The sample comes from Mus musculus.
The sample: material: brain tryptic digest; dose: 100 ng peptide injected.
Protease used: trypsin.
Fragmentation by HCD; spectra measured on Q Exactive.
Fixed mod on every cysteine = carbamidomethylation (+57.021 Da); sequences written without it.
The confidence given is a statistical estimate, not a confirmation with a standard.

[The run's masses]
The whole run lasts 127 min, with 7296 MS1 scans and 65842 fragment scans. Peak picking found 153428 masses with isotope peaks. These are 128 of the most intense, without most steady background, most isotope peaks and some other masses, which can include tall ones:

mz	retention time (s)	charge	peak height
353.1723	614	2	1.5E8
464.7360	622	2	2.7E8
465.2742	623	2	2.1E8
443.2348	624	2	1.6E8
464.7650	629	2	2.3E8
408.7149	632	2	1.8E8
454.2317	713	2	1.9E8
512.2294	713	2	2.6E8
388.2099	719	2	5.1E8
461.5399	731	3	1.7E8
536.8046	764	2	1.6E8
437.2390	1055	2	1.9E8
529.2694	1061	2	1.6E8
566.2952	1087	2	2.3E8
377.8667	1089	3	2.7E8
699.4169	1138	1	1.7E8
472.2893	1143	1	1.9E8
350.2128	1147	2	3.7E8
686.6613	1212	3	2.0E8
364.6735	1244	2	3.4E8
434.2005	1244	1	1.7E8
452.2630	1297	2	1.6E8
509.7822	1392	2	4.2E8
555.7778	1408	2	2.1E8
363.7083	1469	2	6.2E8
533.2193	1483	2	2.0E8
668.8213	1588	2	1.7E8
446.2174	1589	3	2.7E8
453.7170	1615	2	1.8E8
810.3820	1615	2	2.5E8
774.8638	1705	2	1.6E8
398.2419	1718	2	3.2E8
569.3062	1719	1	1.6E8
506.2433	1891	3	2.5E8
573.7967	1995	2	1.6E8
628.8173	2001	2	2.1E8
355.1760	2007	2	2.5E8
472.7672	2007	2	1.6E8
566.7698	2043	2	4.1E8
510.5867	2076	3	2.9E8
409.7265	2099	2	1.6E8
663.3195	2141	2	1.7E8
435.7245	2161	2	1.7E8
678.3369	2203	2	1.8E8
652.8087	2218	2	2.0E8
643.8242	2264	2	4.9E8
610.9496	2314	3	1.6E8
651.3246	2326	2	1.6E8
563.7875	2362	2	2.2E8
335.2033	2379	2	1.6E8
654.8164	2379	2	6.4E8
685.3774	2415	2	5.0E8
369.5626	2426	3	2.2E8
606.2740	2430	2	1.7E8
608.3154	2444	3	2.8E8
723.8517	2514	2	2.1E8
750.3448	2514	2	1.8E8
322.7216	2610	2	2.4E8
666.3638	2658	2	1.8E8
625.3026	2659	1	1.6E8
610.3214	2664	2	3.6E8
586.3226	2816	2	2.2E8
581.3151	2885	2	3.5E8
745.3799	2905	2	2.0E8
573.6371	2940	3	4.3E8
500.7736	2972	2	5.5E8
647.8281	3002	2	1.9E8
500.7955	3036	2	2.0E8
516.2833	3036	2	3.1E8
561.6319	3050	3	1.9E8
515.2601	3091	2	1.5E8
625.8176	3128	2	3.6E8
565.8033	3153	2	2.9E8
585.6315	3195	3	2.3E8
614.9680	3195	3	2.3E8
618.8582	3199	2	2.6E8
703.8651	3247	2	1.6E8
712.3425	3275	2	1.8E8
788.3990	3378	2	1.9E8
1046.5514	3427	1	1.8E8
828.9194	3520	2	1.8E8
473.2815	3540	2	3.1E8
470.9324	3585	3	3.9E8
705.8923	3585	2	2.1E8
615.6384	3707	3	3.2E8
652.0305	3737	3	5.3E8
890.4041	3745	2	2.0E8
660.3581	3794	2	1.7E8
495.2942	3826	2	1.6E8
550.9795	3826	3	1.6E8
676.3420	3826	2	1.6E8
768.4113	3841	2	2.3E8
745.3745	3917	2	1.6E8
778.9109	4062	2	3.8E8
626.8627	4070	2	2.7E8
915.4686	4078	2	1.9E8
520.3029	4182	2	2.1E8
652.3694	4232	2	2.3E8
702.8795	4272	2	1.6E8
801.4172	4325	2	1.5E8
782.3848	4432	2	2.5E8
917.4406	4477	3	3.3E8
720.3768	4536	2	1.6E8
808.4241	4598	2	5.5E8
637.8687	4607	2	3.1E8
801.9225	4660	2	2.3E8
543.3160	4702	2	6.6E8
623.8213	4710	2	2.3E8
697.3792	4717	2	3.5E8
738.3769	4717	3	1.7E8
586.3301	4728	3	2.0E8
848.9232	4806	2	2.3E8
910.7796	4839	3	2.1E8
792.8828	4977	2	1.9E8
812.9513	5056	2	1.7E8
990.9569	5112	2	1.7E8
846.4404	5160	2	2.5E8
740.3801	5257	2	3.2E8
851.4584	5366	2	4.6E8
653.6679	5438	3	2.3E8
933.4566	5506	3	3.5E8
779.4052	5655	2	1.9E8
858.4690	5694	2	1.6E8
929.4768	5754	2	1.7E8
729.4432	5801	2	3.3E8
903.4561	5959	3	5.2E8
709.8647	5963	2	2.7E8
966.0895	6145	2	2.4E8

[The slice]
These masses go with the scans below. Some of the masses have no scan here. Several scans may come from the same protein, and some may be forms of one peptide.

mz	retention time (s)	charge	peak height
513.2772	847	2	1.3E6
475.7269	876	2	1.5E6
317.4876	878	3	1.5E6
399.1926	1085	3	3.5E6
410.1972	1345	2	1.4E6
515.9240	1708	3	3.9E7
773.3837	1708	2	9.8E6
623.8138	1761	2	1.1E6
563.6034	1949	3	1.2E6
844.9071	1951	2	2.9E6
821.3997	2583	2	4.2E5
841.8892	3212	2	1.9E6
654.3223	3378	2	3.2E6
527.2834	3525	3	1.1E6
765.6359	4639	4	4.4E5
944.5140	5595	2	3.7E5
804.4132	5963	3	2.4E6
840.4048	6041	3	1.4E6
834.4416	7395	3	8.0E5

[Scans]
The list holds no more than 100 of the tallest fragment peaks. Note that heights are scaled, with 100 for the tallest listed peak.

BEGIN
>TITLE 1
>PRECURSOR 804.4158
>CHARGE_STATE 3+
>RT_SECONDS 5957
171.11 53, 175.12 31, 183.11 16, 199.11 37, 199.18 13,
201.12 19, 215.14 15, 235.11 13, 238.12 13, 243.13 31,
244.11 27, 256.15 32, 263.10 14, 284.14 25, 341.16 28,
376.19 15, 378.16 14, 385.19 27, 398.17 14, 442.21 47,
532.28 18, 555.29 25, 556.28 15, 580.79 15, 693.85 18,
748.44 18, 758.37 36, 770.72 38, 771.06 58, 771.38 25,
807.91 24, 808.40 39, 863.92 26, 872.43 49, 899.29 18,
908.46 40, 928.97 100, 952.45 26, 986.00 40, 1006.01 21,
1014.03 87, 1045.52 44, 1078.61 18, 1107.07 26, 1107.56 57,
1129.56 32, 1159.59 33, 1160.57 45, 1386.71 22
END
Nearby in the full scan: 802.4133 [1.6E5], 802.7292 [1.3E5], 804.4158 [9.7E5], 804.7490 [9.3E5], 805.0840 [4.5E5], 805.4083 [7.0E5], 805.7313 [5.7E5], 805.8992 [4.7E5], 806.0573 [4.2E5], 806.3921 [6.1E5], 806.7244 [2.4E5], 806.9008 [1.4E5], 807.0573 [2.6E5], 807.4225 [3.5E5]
Leading candidate: TPWGIIEVENLNHCEFALLR, very strong, 99%
Protein: Neuronal-specific septin-3 (Septin3, Q9Z1S5)
Peak annotations:
y1+: 175.12
y6+: 748.44
y7+: 908.46
y8+: 1045.52
y9+: 1159.59
y11+: 1386.71
y11++: 693.85
y12++: 758.37
y13++: 807.91
y14++: 872.43
y15++: 928.97
y17++: 1014.03
y18++: 1107.07
y19+++: 770.72
b2+: 199.11
b3+: 385.19
b4+: 442.21
b5+: 555.29
y14-NH3++: 863.92
a2+: 171.11
internal IE-CO: 215.14
internal IE: 243.13
internal WG: 244.11
internal PW-CO: 256.15
internal PW: 284.14
internal PWG: 341.16
y19+++ iso1: 771.06
y18++ iso1: 1107.56

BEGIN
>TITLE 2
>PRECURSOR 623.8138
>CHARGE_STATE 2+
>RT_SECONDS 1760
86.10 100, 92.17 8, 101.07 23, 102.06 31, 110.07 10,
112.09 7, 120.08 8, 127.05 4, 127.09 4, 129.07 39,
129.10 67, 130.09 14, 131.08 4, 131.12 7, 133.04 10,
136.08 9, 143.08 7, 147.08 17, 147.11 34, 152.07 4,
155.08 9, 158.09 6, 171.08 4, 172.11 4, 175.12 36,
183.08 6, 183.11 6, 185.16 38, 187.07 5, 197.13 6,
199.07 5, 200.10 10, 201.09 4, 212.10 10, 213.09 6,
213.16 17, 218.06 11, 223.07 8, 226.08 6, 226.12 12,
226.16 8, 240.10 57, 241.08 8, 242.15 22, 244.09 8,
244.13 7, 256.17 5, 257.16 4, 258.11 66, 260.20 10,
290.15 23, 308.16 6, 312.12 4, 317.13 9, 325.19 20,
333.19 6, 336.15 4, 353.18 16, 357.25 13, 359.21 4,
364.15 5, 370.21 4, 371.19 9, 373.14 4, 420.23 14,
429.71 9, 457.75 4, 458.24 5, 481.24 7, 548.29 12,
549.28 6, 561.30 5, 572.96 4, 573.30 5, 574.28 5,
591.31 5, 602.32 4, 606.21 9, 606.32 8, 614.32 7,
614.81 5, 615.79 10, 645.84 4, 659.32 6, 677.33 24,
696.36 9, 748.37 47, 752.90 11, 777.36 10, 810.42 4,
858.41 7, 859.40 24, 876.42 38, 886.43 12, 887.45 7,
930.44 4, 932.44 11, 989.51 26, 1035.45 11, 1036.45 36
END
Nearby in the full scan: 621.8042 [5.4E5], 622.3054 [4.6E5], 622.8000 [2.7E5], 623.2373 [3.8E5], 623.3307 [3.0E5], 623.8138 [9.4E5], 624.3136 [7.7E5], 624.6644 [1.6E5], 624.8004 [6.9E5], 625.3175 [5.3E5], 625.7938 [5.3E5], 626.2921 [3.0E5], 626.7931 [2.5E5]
Leading candidate: EQIQAEQCLK, very strong, 99%
Protein: Rab GTPase-binding effector protein 1 (Rabep1, O35551)
Peak annotations:
y1+: 147.11
y2+: 260.20
y3+: 420.23
y4+: 548.29
y5+: 677.33
y6+: 748.37
y7+: 876.42
y8+: 989.51
b2+: 258.11
b3+: 371.19
y1-H2O+: 129.10
y1-NH3+: 130.09
y5-H2O+: 659.32
y7-H2O+: 858.41
y7-NH3+: 859.40
y7-H2O++: 429.71
b2-H2O+: 240.10
b2-NH3+: 241.08
b3-H2O+: 353.18
b4-H2O+: 481.24
a1+: 102.06
parent-H2O++: 614.81
internal QA-CO: 172.11
internal AE-H2O: 183.08
internal QA: 200.10
internal AE: 201.09
internal QI: 242.15
internal QIQ: 370.21
imm L/I: 86.10
imm Q: 101.07
imm C(cam): 133.04

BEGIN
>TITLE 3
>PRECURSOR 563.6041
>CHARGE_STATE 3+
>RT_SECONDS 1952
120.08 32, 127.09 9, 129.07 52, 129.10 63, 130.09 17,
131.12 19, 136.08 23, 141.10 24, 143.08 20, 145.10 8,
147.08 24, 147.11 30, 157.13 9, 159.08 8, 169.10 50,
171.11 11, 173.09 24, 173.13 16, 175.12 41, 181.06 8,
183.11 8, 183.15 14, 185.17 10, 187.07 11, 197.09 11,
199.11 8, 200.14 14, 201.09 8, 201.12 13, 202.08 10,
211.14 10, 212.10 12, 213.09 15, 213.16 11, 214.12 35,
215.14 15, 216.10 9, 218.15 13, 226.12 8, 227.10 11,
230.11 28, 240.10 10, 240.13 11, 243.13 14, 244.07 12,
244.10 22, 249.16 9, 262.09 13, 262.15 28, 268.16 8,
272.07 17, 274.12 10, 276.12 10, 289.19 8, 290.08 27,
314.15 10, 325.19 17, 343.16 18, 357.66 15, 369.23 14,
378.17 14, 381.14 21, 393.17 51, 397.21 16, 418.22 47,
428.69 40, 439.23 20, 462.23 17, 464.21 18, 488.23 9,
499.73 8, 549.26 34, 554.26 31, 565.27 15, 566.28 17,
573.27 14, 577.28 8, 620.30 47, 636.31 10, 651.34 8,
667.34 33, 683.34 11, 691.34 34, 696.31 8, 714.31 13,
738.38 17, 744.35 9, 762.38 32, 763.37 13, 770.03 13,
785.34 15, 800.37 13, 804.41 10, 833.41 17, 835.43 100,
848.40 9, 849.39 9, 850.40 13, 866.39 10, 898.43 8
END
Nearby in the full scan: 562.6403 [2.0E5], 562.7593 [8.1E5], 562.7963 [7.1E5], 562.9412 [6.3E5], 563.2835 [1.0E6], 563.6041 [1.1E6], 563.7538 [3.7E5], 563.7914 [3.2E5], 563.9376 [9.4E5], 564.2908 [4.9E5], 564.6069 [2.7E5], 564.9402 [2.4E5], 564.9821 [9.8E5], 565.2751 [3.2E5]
Leading candidate: QQEEAQAAAAAASAESR, very strong, 99%
Protein: Sodium channel protein type 2 subunit alpha (Scn2a, B1AWN6)
Peak annotations:
y1+: 175.12
y2+: 262.15
y4+: 462.23
y5+: 549.26
y6+: 620.30
y7+: 691.34
y8+: 762.38
y9+: 833.41
b6+: 714.31
b7+: 785.34
b2-NH3+: 240.10
Probable co-eluting peptide: ECPAIDYTR/2 at m/z 562.76, with b2+ 290.08, y3+ 439.23, y4+ 554.26, y5+ 667.34, y6+ 738.38, y7+ 835.43

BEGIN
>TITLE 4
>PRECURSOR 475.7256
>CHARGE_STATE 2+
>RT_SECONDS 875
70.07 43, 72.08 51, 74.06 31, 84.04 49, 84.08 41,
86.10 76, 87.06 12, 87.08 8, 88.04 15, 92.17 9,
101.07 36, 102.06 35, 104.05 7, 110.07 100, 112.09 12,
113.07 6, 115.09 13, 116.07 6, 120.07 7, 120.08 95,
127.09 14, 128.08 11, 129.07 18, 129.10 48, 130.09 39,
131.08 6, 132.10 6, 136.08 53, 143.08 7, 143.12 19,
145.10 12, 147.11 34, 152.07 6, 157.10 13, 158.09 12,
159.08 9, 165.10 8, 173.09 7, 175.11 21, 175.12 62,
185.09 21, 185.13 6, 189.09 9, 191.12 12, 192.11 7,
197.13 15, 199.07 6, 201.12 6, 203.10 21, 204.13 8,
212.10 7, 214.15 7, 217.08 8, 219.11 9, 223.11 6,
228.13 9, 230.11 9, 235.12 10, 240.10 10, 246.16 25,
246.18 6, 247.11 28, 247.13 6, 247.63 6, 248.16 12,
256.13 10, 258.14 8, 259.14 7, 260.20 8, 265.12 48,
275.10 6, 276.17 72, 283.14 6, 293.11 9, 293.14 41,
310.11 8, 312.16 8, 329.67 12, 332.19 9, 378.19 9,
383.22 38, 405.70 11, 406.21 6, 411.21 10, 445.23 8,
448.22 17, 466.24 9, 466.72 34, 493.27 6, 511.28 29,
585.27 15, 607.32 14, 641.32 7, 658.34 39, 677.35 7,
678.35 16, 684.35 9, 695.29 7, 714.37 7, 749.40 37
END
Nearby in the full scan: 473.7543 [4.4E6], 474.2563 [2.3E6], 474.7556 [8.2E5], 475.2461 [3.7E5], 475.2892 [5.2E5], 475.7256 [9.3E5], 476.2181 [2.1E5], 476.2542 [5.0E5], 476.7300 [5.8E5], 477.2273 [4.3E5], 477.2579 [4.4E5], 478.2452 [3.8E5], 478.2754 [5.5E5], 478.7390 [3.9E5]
Leading candidate: EYFQHAR, very strong, 99%
Protein: Phytanoyl-CoA hydroxylase-interacting protein (Phyhip, Q8K0S0)
Peak annotations:
y1+: 175.12
y2+: 246.16
y3+: 383.22
y4+: 511.28
y5+: 658.34
y5++: 329.67
y6++: 411.21
b2+: 293.11
y1-NH3+: 158.09
y4-NH3++: 247.63
y5-NH3+: 641.32
b2-H2O+: 275.10
a1+: 102.06
a2+: 265.12
parent-H2O++: 466.72
imm E-H2O: 84.04
imm Q: 101.07
imm H: 110.07
imm R-NH3: 112.09
imm F: 120.08
imm Y: 136.08
Probable co-eluting peptide: TTAAFQQGK/2 at m/z 476.25, with y1+ 147.11, b2+ 203.10, y2+ 204.13, y3+ 332.19, y5+ 607.32, y6+ 678.35, y7+ 749.40

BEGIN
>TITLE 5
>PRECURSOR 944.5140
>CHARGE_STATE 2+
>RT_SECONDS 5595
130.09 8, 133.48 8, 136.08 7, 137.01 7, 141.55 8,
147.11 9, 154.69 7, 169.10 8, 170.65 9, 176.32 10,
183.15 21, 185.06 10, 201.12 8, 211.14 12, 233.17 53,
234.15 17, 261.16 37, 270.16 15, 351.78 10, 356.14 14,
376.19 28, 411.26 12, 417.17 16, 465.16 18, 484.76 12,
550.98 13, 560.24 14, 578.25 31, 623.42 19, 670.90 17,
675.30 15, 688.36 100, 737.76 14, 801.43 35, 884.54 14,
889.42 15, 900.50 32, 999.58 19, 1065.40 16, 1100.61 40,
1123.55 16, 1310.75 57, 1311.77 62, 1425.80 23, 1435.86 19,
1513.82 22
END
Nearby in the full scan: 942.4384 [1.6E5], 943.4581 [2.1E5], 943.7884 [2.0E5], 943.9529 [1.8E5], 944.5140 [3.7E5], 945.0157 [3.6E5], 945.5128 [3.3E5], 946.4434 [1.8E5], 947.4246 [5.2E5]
Leading candidate: LFDSDPITVVLPEEVSK, strong, 90%
Protein: Clusterin (Clu, Q06890)
Peak annotations:
y1+: 147.11
y2+: 234.15
y6+: 688.36
y7+: 801.43
y8+: 900.50
y9+: 999.58
y10+: 1100.61
y12+: 1310.75
y13+: 1425.80
b2+: 261.16
b3+: 376.19
b5+: 578.25
b6+: 675.30
b8+: 889.42
y1-NH3+: 130.09
b5-H2O+: 560.24
a2+: 233.17
internal PI-CO: 183.15
internal TV: 201.12
internal PI: 211.14
internal PEE: 356.14
internal PITV: 411.26
internal FDSD: 465.16
internal PITVVL: 623.42

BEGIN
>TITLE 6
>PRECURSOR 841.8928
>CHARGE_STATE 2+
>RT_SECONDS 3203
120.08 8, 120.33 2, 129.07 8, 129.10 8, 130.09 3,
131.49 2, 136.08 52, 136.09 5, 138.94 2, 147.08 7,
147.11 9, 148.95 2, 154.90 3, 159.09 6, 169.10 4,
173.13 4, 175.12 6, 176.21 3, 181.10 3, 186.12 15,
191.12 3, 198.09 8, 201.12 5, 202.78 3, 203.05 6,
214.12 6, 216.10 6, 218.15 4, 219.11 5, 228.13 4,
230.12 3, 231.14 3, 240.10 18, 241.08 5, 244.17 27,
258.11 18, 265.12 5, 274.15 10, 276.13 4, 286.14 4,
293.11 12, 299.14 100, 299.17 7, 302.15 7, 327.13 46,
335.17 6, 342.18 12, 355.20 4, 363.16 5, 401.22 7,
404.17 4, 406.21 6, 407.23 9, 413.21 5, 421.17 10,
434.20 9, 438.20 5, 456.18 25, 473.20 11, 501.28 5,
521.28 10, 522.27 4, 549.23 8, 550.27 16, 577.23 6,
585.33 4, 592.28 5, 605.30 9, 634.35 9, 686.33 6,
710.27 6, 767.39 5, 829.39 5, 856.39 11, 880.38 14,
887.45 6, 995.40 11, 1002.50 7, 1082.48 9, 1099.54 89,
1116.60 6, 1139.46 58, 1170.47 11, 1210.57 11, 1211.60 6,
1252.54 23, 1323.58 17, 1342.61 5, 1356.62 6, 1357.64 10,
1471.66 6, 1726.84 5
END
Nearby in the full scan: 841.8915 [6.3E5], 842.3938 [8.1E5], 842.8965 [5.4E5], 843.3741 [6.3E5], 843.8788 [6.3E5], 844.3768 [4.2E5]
Leading candidate: YYEQPDN[Ammonia-loss]GVLNYPK, moderate, 70% / anything else, very weak, 30%
Protein: Sodium/potassium-transporting ATPase subunit beta-2 (Atp1b2, P14231), if the peptide is right
Peak annotations:
y1+: 147.11
y2+: 244.17
y3+: 407.23
y4+: 521.28
y5+: 634.35
y8+: 887.45
y9+: 1002.50
y10+: 1099.54
y10++: 550.27
y12+: 1356.62
b2+: 327.13
b3+: 456.18
y1-H2O+: 129.10
y1-NH3+: 130.09
y11-NH3+: 1210.57
y11-H2O++: 605.30
a2+: 299.14
internal LN: 228.13
internal EQ-CO: 230.12
internal EQ-H2O: 240.10
internal EQ: 258.11
internal YE-CO: 265.12
internal YE: 293.11
internal YEQ: 421.17
imm Y: 136.08

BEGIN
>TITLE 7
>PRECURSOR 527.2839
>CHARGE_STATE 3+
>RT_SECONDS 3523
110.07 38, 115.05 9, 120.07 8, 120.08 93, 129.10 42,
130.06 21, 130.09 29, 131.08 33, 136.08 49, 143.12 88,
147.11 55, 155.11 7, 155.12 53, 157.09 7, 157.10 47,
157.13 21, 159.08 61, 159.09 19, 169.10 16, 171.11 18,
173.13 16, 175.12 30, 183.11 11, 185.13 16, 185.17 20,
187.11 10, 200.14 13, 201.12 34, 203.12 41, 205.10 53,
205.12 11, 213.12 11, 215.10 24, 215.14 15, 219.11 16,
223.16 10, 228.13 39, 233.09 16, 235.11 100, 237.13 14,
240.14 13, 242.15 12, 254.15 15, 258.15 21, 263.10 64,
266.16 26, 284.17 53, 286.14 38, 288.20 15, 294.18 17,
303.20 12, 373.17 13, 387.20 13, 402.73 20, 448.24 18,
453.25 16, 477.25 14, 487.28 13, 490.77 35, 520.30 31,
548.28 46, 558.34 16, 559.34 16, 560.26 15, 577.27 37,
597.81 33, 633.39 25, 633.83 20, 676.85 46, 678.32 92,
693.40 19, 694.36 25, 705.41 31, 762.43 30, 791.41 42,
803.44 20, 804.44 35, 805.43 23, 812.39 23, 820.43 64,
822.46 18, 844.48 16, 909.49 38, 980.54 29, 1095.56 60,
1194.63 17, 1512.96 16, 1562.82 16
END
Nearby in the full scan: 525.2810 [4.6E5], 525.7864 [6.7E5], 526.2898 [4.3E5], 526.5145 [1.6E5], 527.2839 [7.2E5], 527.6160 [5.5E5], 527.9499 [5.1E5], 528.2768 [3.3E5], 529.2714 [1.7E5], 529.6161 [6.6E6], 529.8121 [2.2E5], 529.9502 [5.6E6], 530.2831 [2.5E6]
Leading candidate: GGLSAVDAFEIHVHK, very strong, 99%
Protein: Dystroglycan 1 (Dag1, Q62165)
Peak annotations:
y1+: 147.11
y2+: 284.17
y4+: 520.30
y7+: 909.49
y8+: 980.54
y8++: 490.77
y9+: 1095.56
y9++: 548.28
y10+: 1194.63
y10++: 597.81
y12++: 676.85
b2+: 115.05
b3+: 228.13
y1-H2O+: 129.10
y1-NH3+: 130.09
y2-H2O+: 266.16
a3+: 200.14
internal GLS-H2O: 240.14
internal GLS: 258.15
internal AVD: 286.14
internal SAVD: 373.17
internal IHVH: 487.28
imm H: 110.07
imm F: 120.08

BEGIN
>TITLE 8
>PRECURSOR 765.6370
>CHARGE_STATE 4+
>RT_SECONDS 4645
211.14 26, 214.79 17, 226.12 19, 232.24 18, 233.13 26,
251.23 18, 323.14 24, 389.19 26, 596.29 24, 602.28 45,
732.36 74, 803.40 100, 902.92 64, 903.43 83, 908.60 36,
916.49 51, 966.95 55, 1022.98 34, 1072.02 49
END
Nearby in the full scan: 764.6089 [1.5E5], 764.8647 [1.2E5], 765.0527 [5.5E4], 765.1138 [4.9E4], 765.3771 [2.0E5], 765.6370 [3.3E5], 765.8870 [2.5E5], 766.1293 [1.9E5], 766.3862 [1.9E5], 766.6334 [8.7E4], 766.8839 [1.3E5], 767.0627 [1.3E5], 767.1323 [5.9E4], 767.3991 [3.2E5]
Leading candidate: GAPGYSLDQAHHLPIEMDPLIANNSGVNK with an M+1 precursor, weak, 60% / anything else, weak, 40%
Protein: Neurobeachin (Nbea, Q9EPN1), if the peptide is right
Peak annotations:
y7+: 732.36
y8+: 803.40
y9+: 916.49
b3+: 226.12
b18++: 966.95
b20++: 1072.02
internal LP: 211.14
internal APGY: 389.19

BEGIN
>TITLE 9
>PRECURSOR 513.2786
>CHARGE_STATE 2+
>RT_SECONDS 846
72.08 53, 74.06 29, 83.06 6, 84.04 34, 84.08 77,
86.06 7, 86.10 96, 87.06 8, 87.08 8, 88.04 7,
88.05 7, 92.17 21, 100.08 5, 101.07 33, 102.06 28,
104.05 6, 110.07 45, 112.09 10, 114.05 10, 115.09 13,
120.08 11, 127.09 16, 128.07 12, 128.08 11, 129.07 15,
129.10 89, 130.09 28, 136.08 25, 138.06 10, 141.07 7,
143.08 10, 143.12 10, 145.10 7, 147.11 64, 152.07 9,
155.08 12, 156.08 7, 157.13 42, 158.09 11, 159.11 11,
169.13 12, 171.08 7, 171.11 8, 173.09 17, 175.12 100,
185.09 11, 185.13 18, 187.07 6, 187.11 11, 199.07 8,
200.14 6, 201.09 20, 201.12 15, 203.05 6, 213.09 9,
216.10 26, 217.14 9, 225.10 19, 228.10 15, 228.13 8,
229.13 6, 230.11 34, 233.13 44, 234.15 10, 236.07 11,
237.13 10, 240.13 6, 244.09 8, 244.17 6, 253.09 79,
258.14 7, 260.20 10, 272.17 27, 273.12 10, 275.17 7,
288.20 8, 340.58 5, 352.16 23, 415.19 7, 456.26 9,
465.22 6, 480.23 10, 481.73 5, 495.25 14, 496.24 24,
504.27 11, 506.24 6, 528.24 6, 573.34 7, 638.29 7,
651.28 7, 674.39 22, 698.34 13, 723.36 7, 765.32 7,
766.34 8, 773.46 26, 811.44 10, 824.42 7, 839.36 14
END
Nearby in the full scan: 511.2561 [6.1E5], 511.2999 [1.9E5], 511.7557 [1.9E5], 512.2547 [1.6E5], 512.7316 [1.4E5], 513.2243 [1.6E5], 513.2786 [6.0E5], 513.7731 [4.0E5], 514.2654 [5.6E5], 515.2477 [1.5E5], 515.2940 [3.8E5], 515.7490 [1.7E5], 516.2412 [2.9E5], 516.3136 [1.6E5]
Leading candidate: DHVTANQLK, very strong, 99%
Protein: Neurobeachin (Nbea, Q9EPN1)
Peak annotations:
y1+: 147.11
y2+: 260.20
y5+: 573.34
y6+: 674.39
y7+: 773.46
b2+: 253.09
b3+: 352.16
b6+: 638.29
y1-H2O+: 129.10
y1-NH3+: 130.09
b5-H2O+: 506.24
a1+: 88.04
a2+: 225.10
parent-H2O++: 504.27
internal TANQ: 415.19
imm V: 72.08
imm T: 74.06
imm Q-NH3: 84.04
imm K-NH3: 84.08
imm L/I: 86.10
imm N: 87.06
imm Q: 101.07
imm H: 110.07

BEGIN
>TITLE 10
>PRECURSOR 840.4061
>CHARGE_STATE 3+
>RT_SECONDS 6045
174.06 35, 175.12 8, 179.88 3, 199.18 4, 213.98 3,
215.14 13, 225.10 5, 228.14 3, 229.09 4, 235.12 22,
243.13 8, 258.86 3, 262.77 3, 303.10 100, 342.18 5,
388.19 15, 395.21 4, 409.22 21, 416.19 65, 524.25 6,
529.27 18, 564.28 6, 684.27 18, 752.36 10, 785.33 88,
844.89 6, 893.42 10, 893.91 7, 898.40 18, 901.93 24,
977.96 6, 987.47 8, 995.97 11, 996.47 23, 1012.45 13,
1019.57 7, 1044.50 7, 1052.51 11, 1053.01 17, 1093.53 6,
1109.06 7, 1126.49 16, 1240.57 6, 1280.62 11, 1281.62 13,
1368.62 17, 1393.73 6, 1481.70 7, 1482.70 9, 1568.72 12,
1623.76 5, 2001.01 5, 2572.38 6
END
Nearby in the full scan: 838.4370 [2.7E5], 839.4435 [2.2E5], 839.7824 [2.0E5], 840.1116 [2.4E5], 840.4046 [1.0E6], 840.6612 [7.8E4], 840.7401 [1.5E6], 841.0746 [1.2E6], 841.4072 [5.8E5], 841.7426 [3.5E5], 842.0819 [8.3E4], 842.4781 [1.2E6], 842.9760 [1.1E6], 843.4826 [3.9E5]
Leading candidate: [Acetyl]-MELLSTPHSIEINNITCDSFR, very strong, 99%
Protein: Phytanoyl-CoA hydroxylase-interacting protein (Phyhip, Q8K0S0)
Peak annotations:
y1+: 175.12
y3+: 409.22
y4+: 524.25
y5+: 684.27
y6+: 785.33
y7+: 898.40
y8+: 1012.45
y9+: 1126.49
y11+: 1368.62
y12+: 1481.70
y13+: 1568.72
y15++: 901.93
y17++: 995.97
y18++: 1052.51
b1+: 174.06
b2+: 303.10
b3+: 416.19
b4+: 529.27
b11+: 1280.62
y14-NH3++: 844.89
y15-NH3++: 893.42
a3+: 388.19
internal IT: 215.14
internal HS: 225.10
internal IN: 228.14
internal NN: 229.09
internal PH: 235.12
internal EL: 243.13
internal INN: 342.18
internal PHSIE: 564.28
y17++ iso1: 996.47
y18++ iso1: 1053.01
b11+ iso1: 1281.62
y12+ iso1: 1482.70

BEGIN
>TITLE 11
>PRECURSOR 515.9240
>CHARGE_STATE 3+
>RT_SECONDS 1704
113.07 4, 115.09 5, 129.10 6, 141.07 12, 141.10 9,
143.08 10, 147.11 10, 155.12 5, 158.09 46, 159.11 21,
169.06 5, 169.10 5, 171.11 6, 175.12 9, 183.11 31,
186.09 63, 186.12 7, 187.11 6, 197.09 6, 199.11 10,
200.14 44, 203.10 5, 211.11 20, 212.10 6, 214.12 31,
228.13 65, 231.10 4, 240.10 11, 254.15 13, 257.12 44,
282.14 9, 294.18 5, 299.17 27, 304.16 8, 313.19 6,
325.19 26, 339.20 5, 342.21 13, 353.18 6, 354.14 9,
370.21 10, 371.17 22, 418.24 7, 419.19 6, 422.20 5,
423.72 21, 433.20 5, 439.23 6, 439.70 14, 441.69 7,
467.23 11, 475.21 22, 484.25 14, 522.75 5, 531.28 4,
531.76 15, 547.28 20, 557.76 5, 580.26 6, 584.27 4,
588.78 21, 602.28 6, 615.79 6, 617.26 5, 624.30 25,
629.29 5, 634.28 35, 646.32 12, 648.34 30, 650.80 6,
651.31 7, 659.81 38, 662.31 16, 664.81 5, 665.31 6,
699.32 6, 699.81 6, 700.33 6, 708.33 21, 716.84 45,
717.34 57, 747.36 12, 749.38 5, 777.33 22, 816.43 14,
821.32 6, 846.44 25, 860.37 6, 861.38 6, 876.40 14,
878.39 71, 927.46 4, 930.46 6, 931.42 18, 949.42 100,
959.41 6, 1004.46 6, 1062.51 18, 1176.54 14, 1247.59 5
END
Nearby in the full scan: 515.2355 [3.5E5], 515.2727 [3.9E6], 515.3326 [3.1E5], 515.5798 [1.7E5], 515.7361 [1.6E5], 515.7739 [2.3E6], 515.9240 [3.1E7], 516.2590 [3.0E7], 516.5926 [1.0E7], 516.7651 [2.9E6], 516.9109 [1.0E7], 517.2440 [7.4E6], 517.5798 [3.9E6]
Leading candidate: INAANIATDDERDK, very strong, 99%
Protein: Sodium/potassium-transporting ATPase subunit beta-2 (Atp1b2, P14231)
Peak annotations:
y1+: 147.11
y3+: 418.24
y4+: 547.28
y5+: 662.31
y6+: 777.33
y7+: 878.39
y7++: 439.70
y8+: 949.42
y8++: 475.21
y9+: 1062.51
y9++: 531.76
y10+: 1176.54
y10++: 588.78
y11+: 1247.59
y11++: 624.30
y12++: 659.81
y13++: 716.84
b2+: 228.13
b3+: 299.17
b4+: 370.21
b5+: 484.25
b13++: 700.33
y1-H2O+: 129.10
y7-H2O+: 860.37
y8-H2O+: 931.42
y9-H2O++: 522.75
y10-NH3++: 580.26
y11-NH3++: 615.79
y12-H2O++: 650.80
y12-NH3++: 651.31
y13-NH3++: 708.33
b2-NH3+: 211.11
b3-NH3+: 282.14
b4-NH3+: 353.18
b5-NH3+: 467.23
a2+: 200.14
a4+: 342.21
internal AA-CO: 115.09
internal AA: 143.08
internal NA-CO: 158.09
internal NA: 186.09
internal NAA: 257.12
internal NAAN: 371.17
y7-H2O+ iso1: 861.38

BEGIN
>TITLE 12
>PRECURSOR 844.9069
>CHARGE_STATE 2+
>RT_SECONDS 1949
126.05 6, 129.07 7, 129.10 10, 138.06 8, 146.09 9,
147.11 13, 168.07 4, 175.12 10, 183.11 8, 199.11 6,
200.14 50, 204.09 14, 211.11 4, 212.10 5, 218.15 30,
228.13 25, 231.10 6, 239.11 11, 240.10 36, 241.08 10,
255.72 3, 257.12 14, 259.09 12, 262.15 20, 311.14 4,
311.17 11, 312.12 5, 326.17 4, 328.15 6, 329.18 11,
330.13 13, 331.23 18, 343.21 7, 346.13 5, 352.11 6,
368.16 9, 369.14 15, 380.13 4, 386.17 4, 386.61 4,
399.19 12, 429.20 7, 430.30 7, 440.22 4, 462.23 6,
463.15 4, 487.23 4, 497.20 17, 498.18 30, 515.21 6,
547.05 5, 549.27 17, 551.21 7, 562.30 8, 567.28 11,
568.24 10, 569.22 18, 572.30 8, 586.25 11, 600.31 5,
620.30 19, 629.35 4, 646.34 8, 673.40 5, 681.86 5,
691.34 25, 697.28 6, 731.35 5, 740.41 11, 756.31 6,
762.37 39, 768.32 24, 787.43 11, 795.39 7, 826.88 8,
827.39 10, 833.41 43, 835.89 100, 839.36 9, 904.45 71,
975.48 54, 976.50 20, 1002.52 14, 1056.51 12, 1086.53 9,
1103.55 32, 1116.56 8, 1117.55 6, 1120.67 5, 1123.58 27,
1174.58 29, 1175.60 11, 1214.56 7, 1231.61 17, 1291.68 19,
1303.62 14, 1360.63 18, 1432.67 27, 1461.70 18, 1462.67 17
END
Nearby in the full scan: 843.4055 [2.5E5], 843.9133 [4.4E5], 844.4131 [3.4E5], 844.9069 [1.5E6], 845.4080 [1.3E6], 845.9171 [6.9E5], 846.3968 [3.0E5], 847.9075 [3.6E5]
The same neutral mass as scan 3, in a different charge state and at about the same time. Recurring here: scan 3's y1+, y2+, y4+, y5+, y6+, y7+, y8+ and y9+.
Leading candidate: QQEEAQAAAAAASAESR, strong, 90%
Protein: Sodium channel protein type 2 subunit alpha (Scn2a, B1AWN6)
Peak annotations:
y1+: 175.12
y2+: 262.15
y4+: 462.23
y5+: 549.27
y6+: 620.30
y7+: 691.34
y8+: 762.37
y9+: 833.41
y10+: 904.45
y11+: 975.48
y12+: 1103.55
y13+: 1174.58
y14+: 1303.62
y15+: 1432.67
b2+: 257.12
b3+: 386.17
b4+: 515.21
b5+: 586.25
y12-NH3+: 1086.53
b2-H2O+: 239.11
b2-NH3+: 240.10
b3-H2O+: 368.16
b3-NH3+: 369.14
b4-H2O+: 497.20
b4-NH3+: 498.18
b5-H2O+: 568.24
b5-NH3+: 569.22
b6-NH3+: 697.28
b7-NH3+: 768.32
b8-NH3+: 839.36
parent-H2O++: 835.89
internal EE-CO: 231.10
internal EE-H2O: 241.08
internal EE: 259.09
internal EEA-H2O: 312.12
internal EEA: 330.13

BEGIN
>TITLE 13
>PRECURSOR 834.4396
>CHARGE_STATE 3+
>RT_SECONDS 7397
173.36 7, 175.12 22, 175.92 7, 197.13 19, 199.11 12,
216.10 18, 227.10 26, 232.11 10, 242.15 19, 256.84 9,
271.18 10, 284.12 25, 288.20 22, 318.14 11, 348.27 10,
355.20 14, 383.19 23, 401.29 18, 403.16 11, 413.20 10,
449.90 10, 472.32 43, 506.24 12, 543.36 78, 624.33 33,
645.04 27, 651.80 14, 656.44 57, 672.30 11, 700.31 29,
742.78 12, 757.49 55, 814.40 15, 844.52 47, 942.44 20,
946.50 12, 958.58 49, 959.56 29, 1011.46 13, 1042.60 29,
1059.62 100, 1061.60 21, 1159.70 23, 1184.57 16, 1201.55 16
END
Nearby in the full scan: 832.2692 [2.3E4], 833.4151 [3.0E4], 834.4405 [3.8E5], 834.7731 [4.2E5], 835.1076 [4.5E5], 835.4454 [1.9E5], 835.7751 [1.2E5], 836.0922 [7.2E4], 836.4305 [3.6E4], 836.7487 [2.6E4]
Leading candidate: GALPEGVTSELECVTNSTLAAIIR, very strong, 99%
Protein: Actin-binding protein WASF3 (Wasf3, Q8VHI6)
Peak annotations:
y1+: 175.12
y2+: 288.20
y3+: 401.29
y4+: 472.32
y5+: 543.36
y6+: 656.44
y7+: 757.49
y8+: 844.52
y9+: 958.58
y10+: 1059.62
b3+: 242.15
b7+: 624.33
y2-NH3+: 271.18
y10-NH3+: 1042.60
internal PE-CO: 199.11
internal TN: 216.10
internal PE: 227.10
internal PEG: 284.12
internal PEGV: 383.19
internal LEC: 403.16

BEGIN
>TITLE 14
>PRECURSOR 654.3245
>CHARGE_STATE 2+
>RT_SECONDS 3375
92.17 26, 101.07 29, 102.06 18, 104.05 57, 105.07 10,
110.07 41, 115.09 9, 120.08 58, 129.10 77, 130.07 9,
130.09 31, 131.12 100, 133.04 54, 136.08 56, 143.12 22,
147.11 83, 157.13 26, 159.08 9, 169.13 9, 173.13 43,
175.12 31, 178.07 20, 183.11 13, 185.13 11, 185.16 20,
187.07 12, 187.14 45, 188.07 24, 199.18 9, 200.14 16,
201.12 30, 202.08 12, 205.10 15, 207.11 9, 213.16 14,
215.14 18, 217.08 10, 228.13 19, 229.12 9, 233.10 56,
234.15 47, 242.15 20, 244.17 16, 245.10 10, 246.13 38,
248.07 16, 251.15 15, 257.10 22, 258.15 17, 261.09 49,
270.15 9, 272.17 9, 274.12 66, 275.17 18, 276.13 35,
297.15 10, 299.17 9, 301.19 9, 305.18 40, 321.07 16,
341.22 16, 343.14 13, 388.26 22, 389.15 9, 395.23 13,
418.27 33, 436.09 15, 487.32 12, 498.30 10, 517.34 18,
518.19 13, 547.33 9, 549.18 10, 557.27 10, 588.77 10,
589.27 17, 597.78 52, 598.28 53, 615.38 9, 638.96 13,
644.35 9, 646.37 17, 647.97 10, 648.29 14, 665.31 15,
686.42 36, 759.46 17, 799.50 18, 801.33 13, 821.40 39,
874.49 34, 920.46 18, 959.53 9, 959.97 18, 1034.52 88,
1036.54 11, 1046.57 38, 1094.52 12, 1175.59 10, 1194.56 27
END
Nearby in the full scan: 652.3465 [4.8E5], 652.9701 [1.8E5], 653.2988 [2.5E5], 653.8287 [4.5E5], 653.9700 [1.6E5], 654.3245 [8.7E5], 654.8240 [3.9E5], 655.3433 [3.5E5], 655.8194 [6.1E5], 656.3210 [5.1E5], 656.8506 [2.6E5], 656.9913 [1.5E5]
Leading candidate: ICCDLEVLASK, very strong, 99%
Protein: Propionyl-CoA carboxylase beta chain, mitochondrial (Pccb, Q99MN9)
Peak annotations:
y1+: 147.11
y2+: 234.15
y3+: 305.18
y4+: 418.27
y5+: 517.34
y7+: 759.46
y8+: 874.49
y9+: 1034.52
y10+: 1194.56
y10++: 597.78
b2+: 274.12
b4+: 549.18
y1-H2O+: 129.10
y1-NH3+: 130.09
y10-H2O++: 588.77
y10-NH3++: 589.27
a2+: 246.13
internal CDL: 389.15
internal CCD: 436.09
internal CDLE: 518.19
imm E: 102.06
imm C(cam): 133.04
y10++ iso1: 598.28

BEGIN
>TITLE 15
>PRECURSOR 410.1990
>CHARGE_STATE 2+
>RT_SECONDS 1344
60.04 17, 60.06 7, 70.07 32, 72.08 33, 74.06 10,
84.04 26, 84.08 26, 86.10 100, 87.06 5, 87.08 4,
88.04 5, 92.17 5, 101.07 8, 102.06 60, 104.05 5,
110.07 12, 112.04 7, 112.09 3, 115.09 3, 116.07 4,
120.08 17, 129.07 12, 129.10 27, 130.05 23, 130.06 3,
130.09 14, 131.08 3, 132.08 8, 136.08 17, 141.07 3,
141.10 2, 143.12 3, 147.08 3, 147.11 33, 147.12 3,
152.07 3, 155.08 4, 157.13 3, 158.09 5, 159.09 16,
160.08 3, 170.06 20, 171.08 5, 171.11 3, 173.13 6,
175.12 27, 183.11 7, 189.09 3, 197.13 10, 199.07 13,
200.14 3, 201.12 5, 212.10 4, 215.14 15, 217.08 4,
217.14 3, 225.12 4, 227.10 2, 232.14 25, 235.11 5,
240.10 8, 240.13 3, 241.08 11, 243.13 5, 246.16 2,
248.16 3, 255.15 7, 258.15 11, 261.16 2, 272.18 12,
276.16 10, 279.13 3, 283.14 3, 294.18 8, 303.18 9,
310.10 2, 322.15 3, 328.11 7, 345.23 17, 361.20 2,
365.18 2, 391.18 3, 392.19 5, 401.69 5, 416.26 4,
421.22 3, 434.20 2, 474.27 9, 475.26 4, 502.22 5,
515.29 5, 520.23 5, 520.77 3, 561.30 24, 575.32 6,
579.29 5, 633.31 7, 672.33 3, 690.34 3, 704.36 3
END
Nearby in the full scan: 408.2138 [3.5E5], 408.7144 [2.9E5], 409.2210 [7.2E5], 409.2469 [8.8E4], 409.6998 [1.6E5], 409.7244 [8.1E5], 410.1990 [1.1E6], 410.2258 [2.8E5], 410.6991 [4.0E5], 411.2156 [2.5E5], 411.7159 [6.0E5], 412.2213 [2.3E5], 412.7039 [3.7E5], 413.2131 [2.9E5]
Leading candidate: [Acetyl]-SESELGR, very strong, 99%
Protein: MICOS complex subunit Mic10 (Micos10, Q7TNS2)
Peak annotations:
y1+: 175.12
y2+: 232.14
y3+: 345.23
y4+: 474.27
y5+: 561.30
y6+: 690.34
b1+: 130.05
y1-NH3+: 158.09
y6-H2O+: 672.33
b2-H2O+: 241.08
b3-H2O+: 328.11
a1+: 102.06
parent-NH3++: 401.69
imm S: 60.04
imm E-H2O: 84.04
imm L/I: 86.10
imm R-NH3: 112.09

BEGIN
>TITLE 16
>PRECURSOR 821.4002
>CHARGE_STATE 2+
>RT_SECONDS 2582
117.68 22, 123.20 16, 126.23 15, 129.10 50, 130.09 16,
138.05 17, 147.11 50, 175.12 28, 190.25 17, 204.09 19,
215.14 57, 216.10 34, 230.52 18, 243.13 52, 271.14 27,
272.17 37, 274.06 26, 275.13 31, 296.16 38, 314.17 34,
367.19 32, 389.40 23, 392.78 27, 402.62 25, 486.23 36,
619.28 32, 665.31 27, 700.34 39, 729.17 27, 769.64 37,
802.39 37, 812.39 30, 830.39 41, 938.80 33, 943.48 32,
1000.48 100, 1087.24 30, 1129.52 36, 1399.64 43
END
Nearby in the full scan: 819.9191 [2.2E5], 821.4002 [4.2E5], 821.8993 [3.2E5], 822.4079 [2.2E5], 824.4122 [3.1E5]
Leading candidate: ELAAQEGLCIAHSDK, very strong, 99%
Protein: Metabotropic glutamate receptor 1 (Grm1, P97772)
Peak annotations:
y1+: 147.11
y4+: 486.23
y7+: 830.39
y8+: 943.48
y9+: 1000.48
y10+: 1129.52
y13+: 1399.64
y13++: 700.34
b2+: 243.13
b3+: 314.17
y1-H2O+: 129.10
y1-NH3+: 130.09
b3-H2O+: 296.16
b4-H2O+: 367.19
a2+: 215.14
parent-H2O++: 812.39
internal AAQ: 271.14

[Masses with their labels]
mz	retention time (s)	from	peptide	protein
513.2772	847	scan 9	DHVTANQLK	Nbea
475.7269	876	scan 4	EYFQHAR	Phyhip
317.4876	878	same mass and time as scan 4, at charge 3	EYFQHAR	Phyhip
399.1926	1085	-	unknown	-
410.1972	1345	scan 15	[Acetyl]-SESELGR	Micos10
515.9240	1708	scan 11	INAANIATDDERDK	Atp1b2
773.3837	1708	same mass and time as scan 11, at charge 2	INAANIATDDERDK	Atp1b2
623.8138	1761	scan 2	EQIQAEQCLK	Rabep1
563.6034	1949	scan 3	QQEEAQAAAAAASAESR	Scn2a
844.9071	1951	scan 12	QQEEAQAAAAAASAESR	Scn2a
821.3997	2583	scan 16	ELAAQEGLCIAHSDK	Grm1
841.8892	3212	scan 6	YYEQPDN[Ammonia-loss]GVLNYPK (uncertain)	Atp1b2, if the peptide is right
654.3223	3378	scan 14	ICCDLEVLASK	Pccb
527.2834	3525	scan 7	GGLSAVDAFEIHVHK	Dag1
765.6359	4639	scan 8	GAPGYSLDQAHHLPIEMDPLIANNSGVNK with an M+1 precursor (uncertain)	Nbea, if the peptide is right
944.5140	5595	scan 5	LFDSDPITVVLPEEVSK	Clu
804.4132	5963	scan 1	TPWGIIEVENLNHCEFALLR	Septin3
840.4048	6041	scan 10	[Acetyl]-MELLSTPHSIEINNITCDSFR	Phyhip
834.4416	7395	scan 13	GALPEGVTSELECVTNSTLAAIIR	Wasf3

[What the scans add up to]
- Scans 4 and 10: 2 peptides of Phytanoyl-CoA hydroxylase-interacting protein (Phyhip, Q8K0S0). These scans cover residues 1-21 and 147-153 of its 330 residues.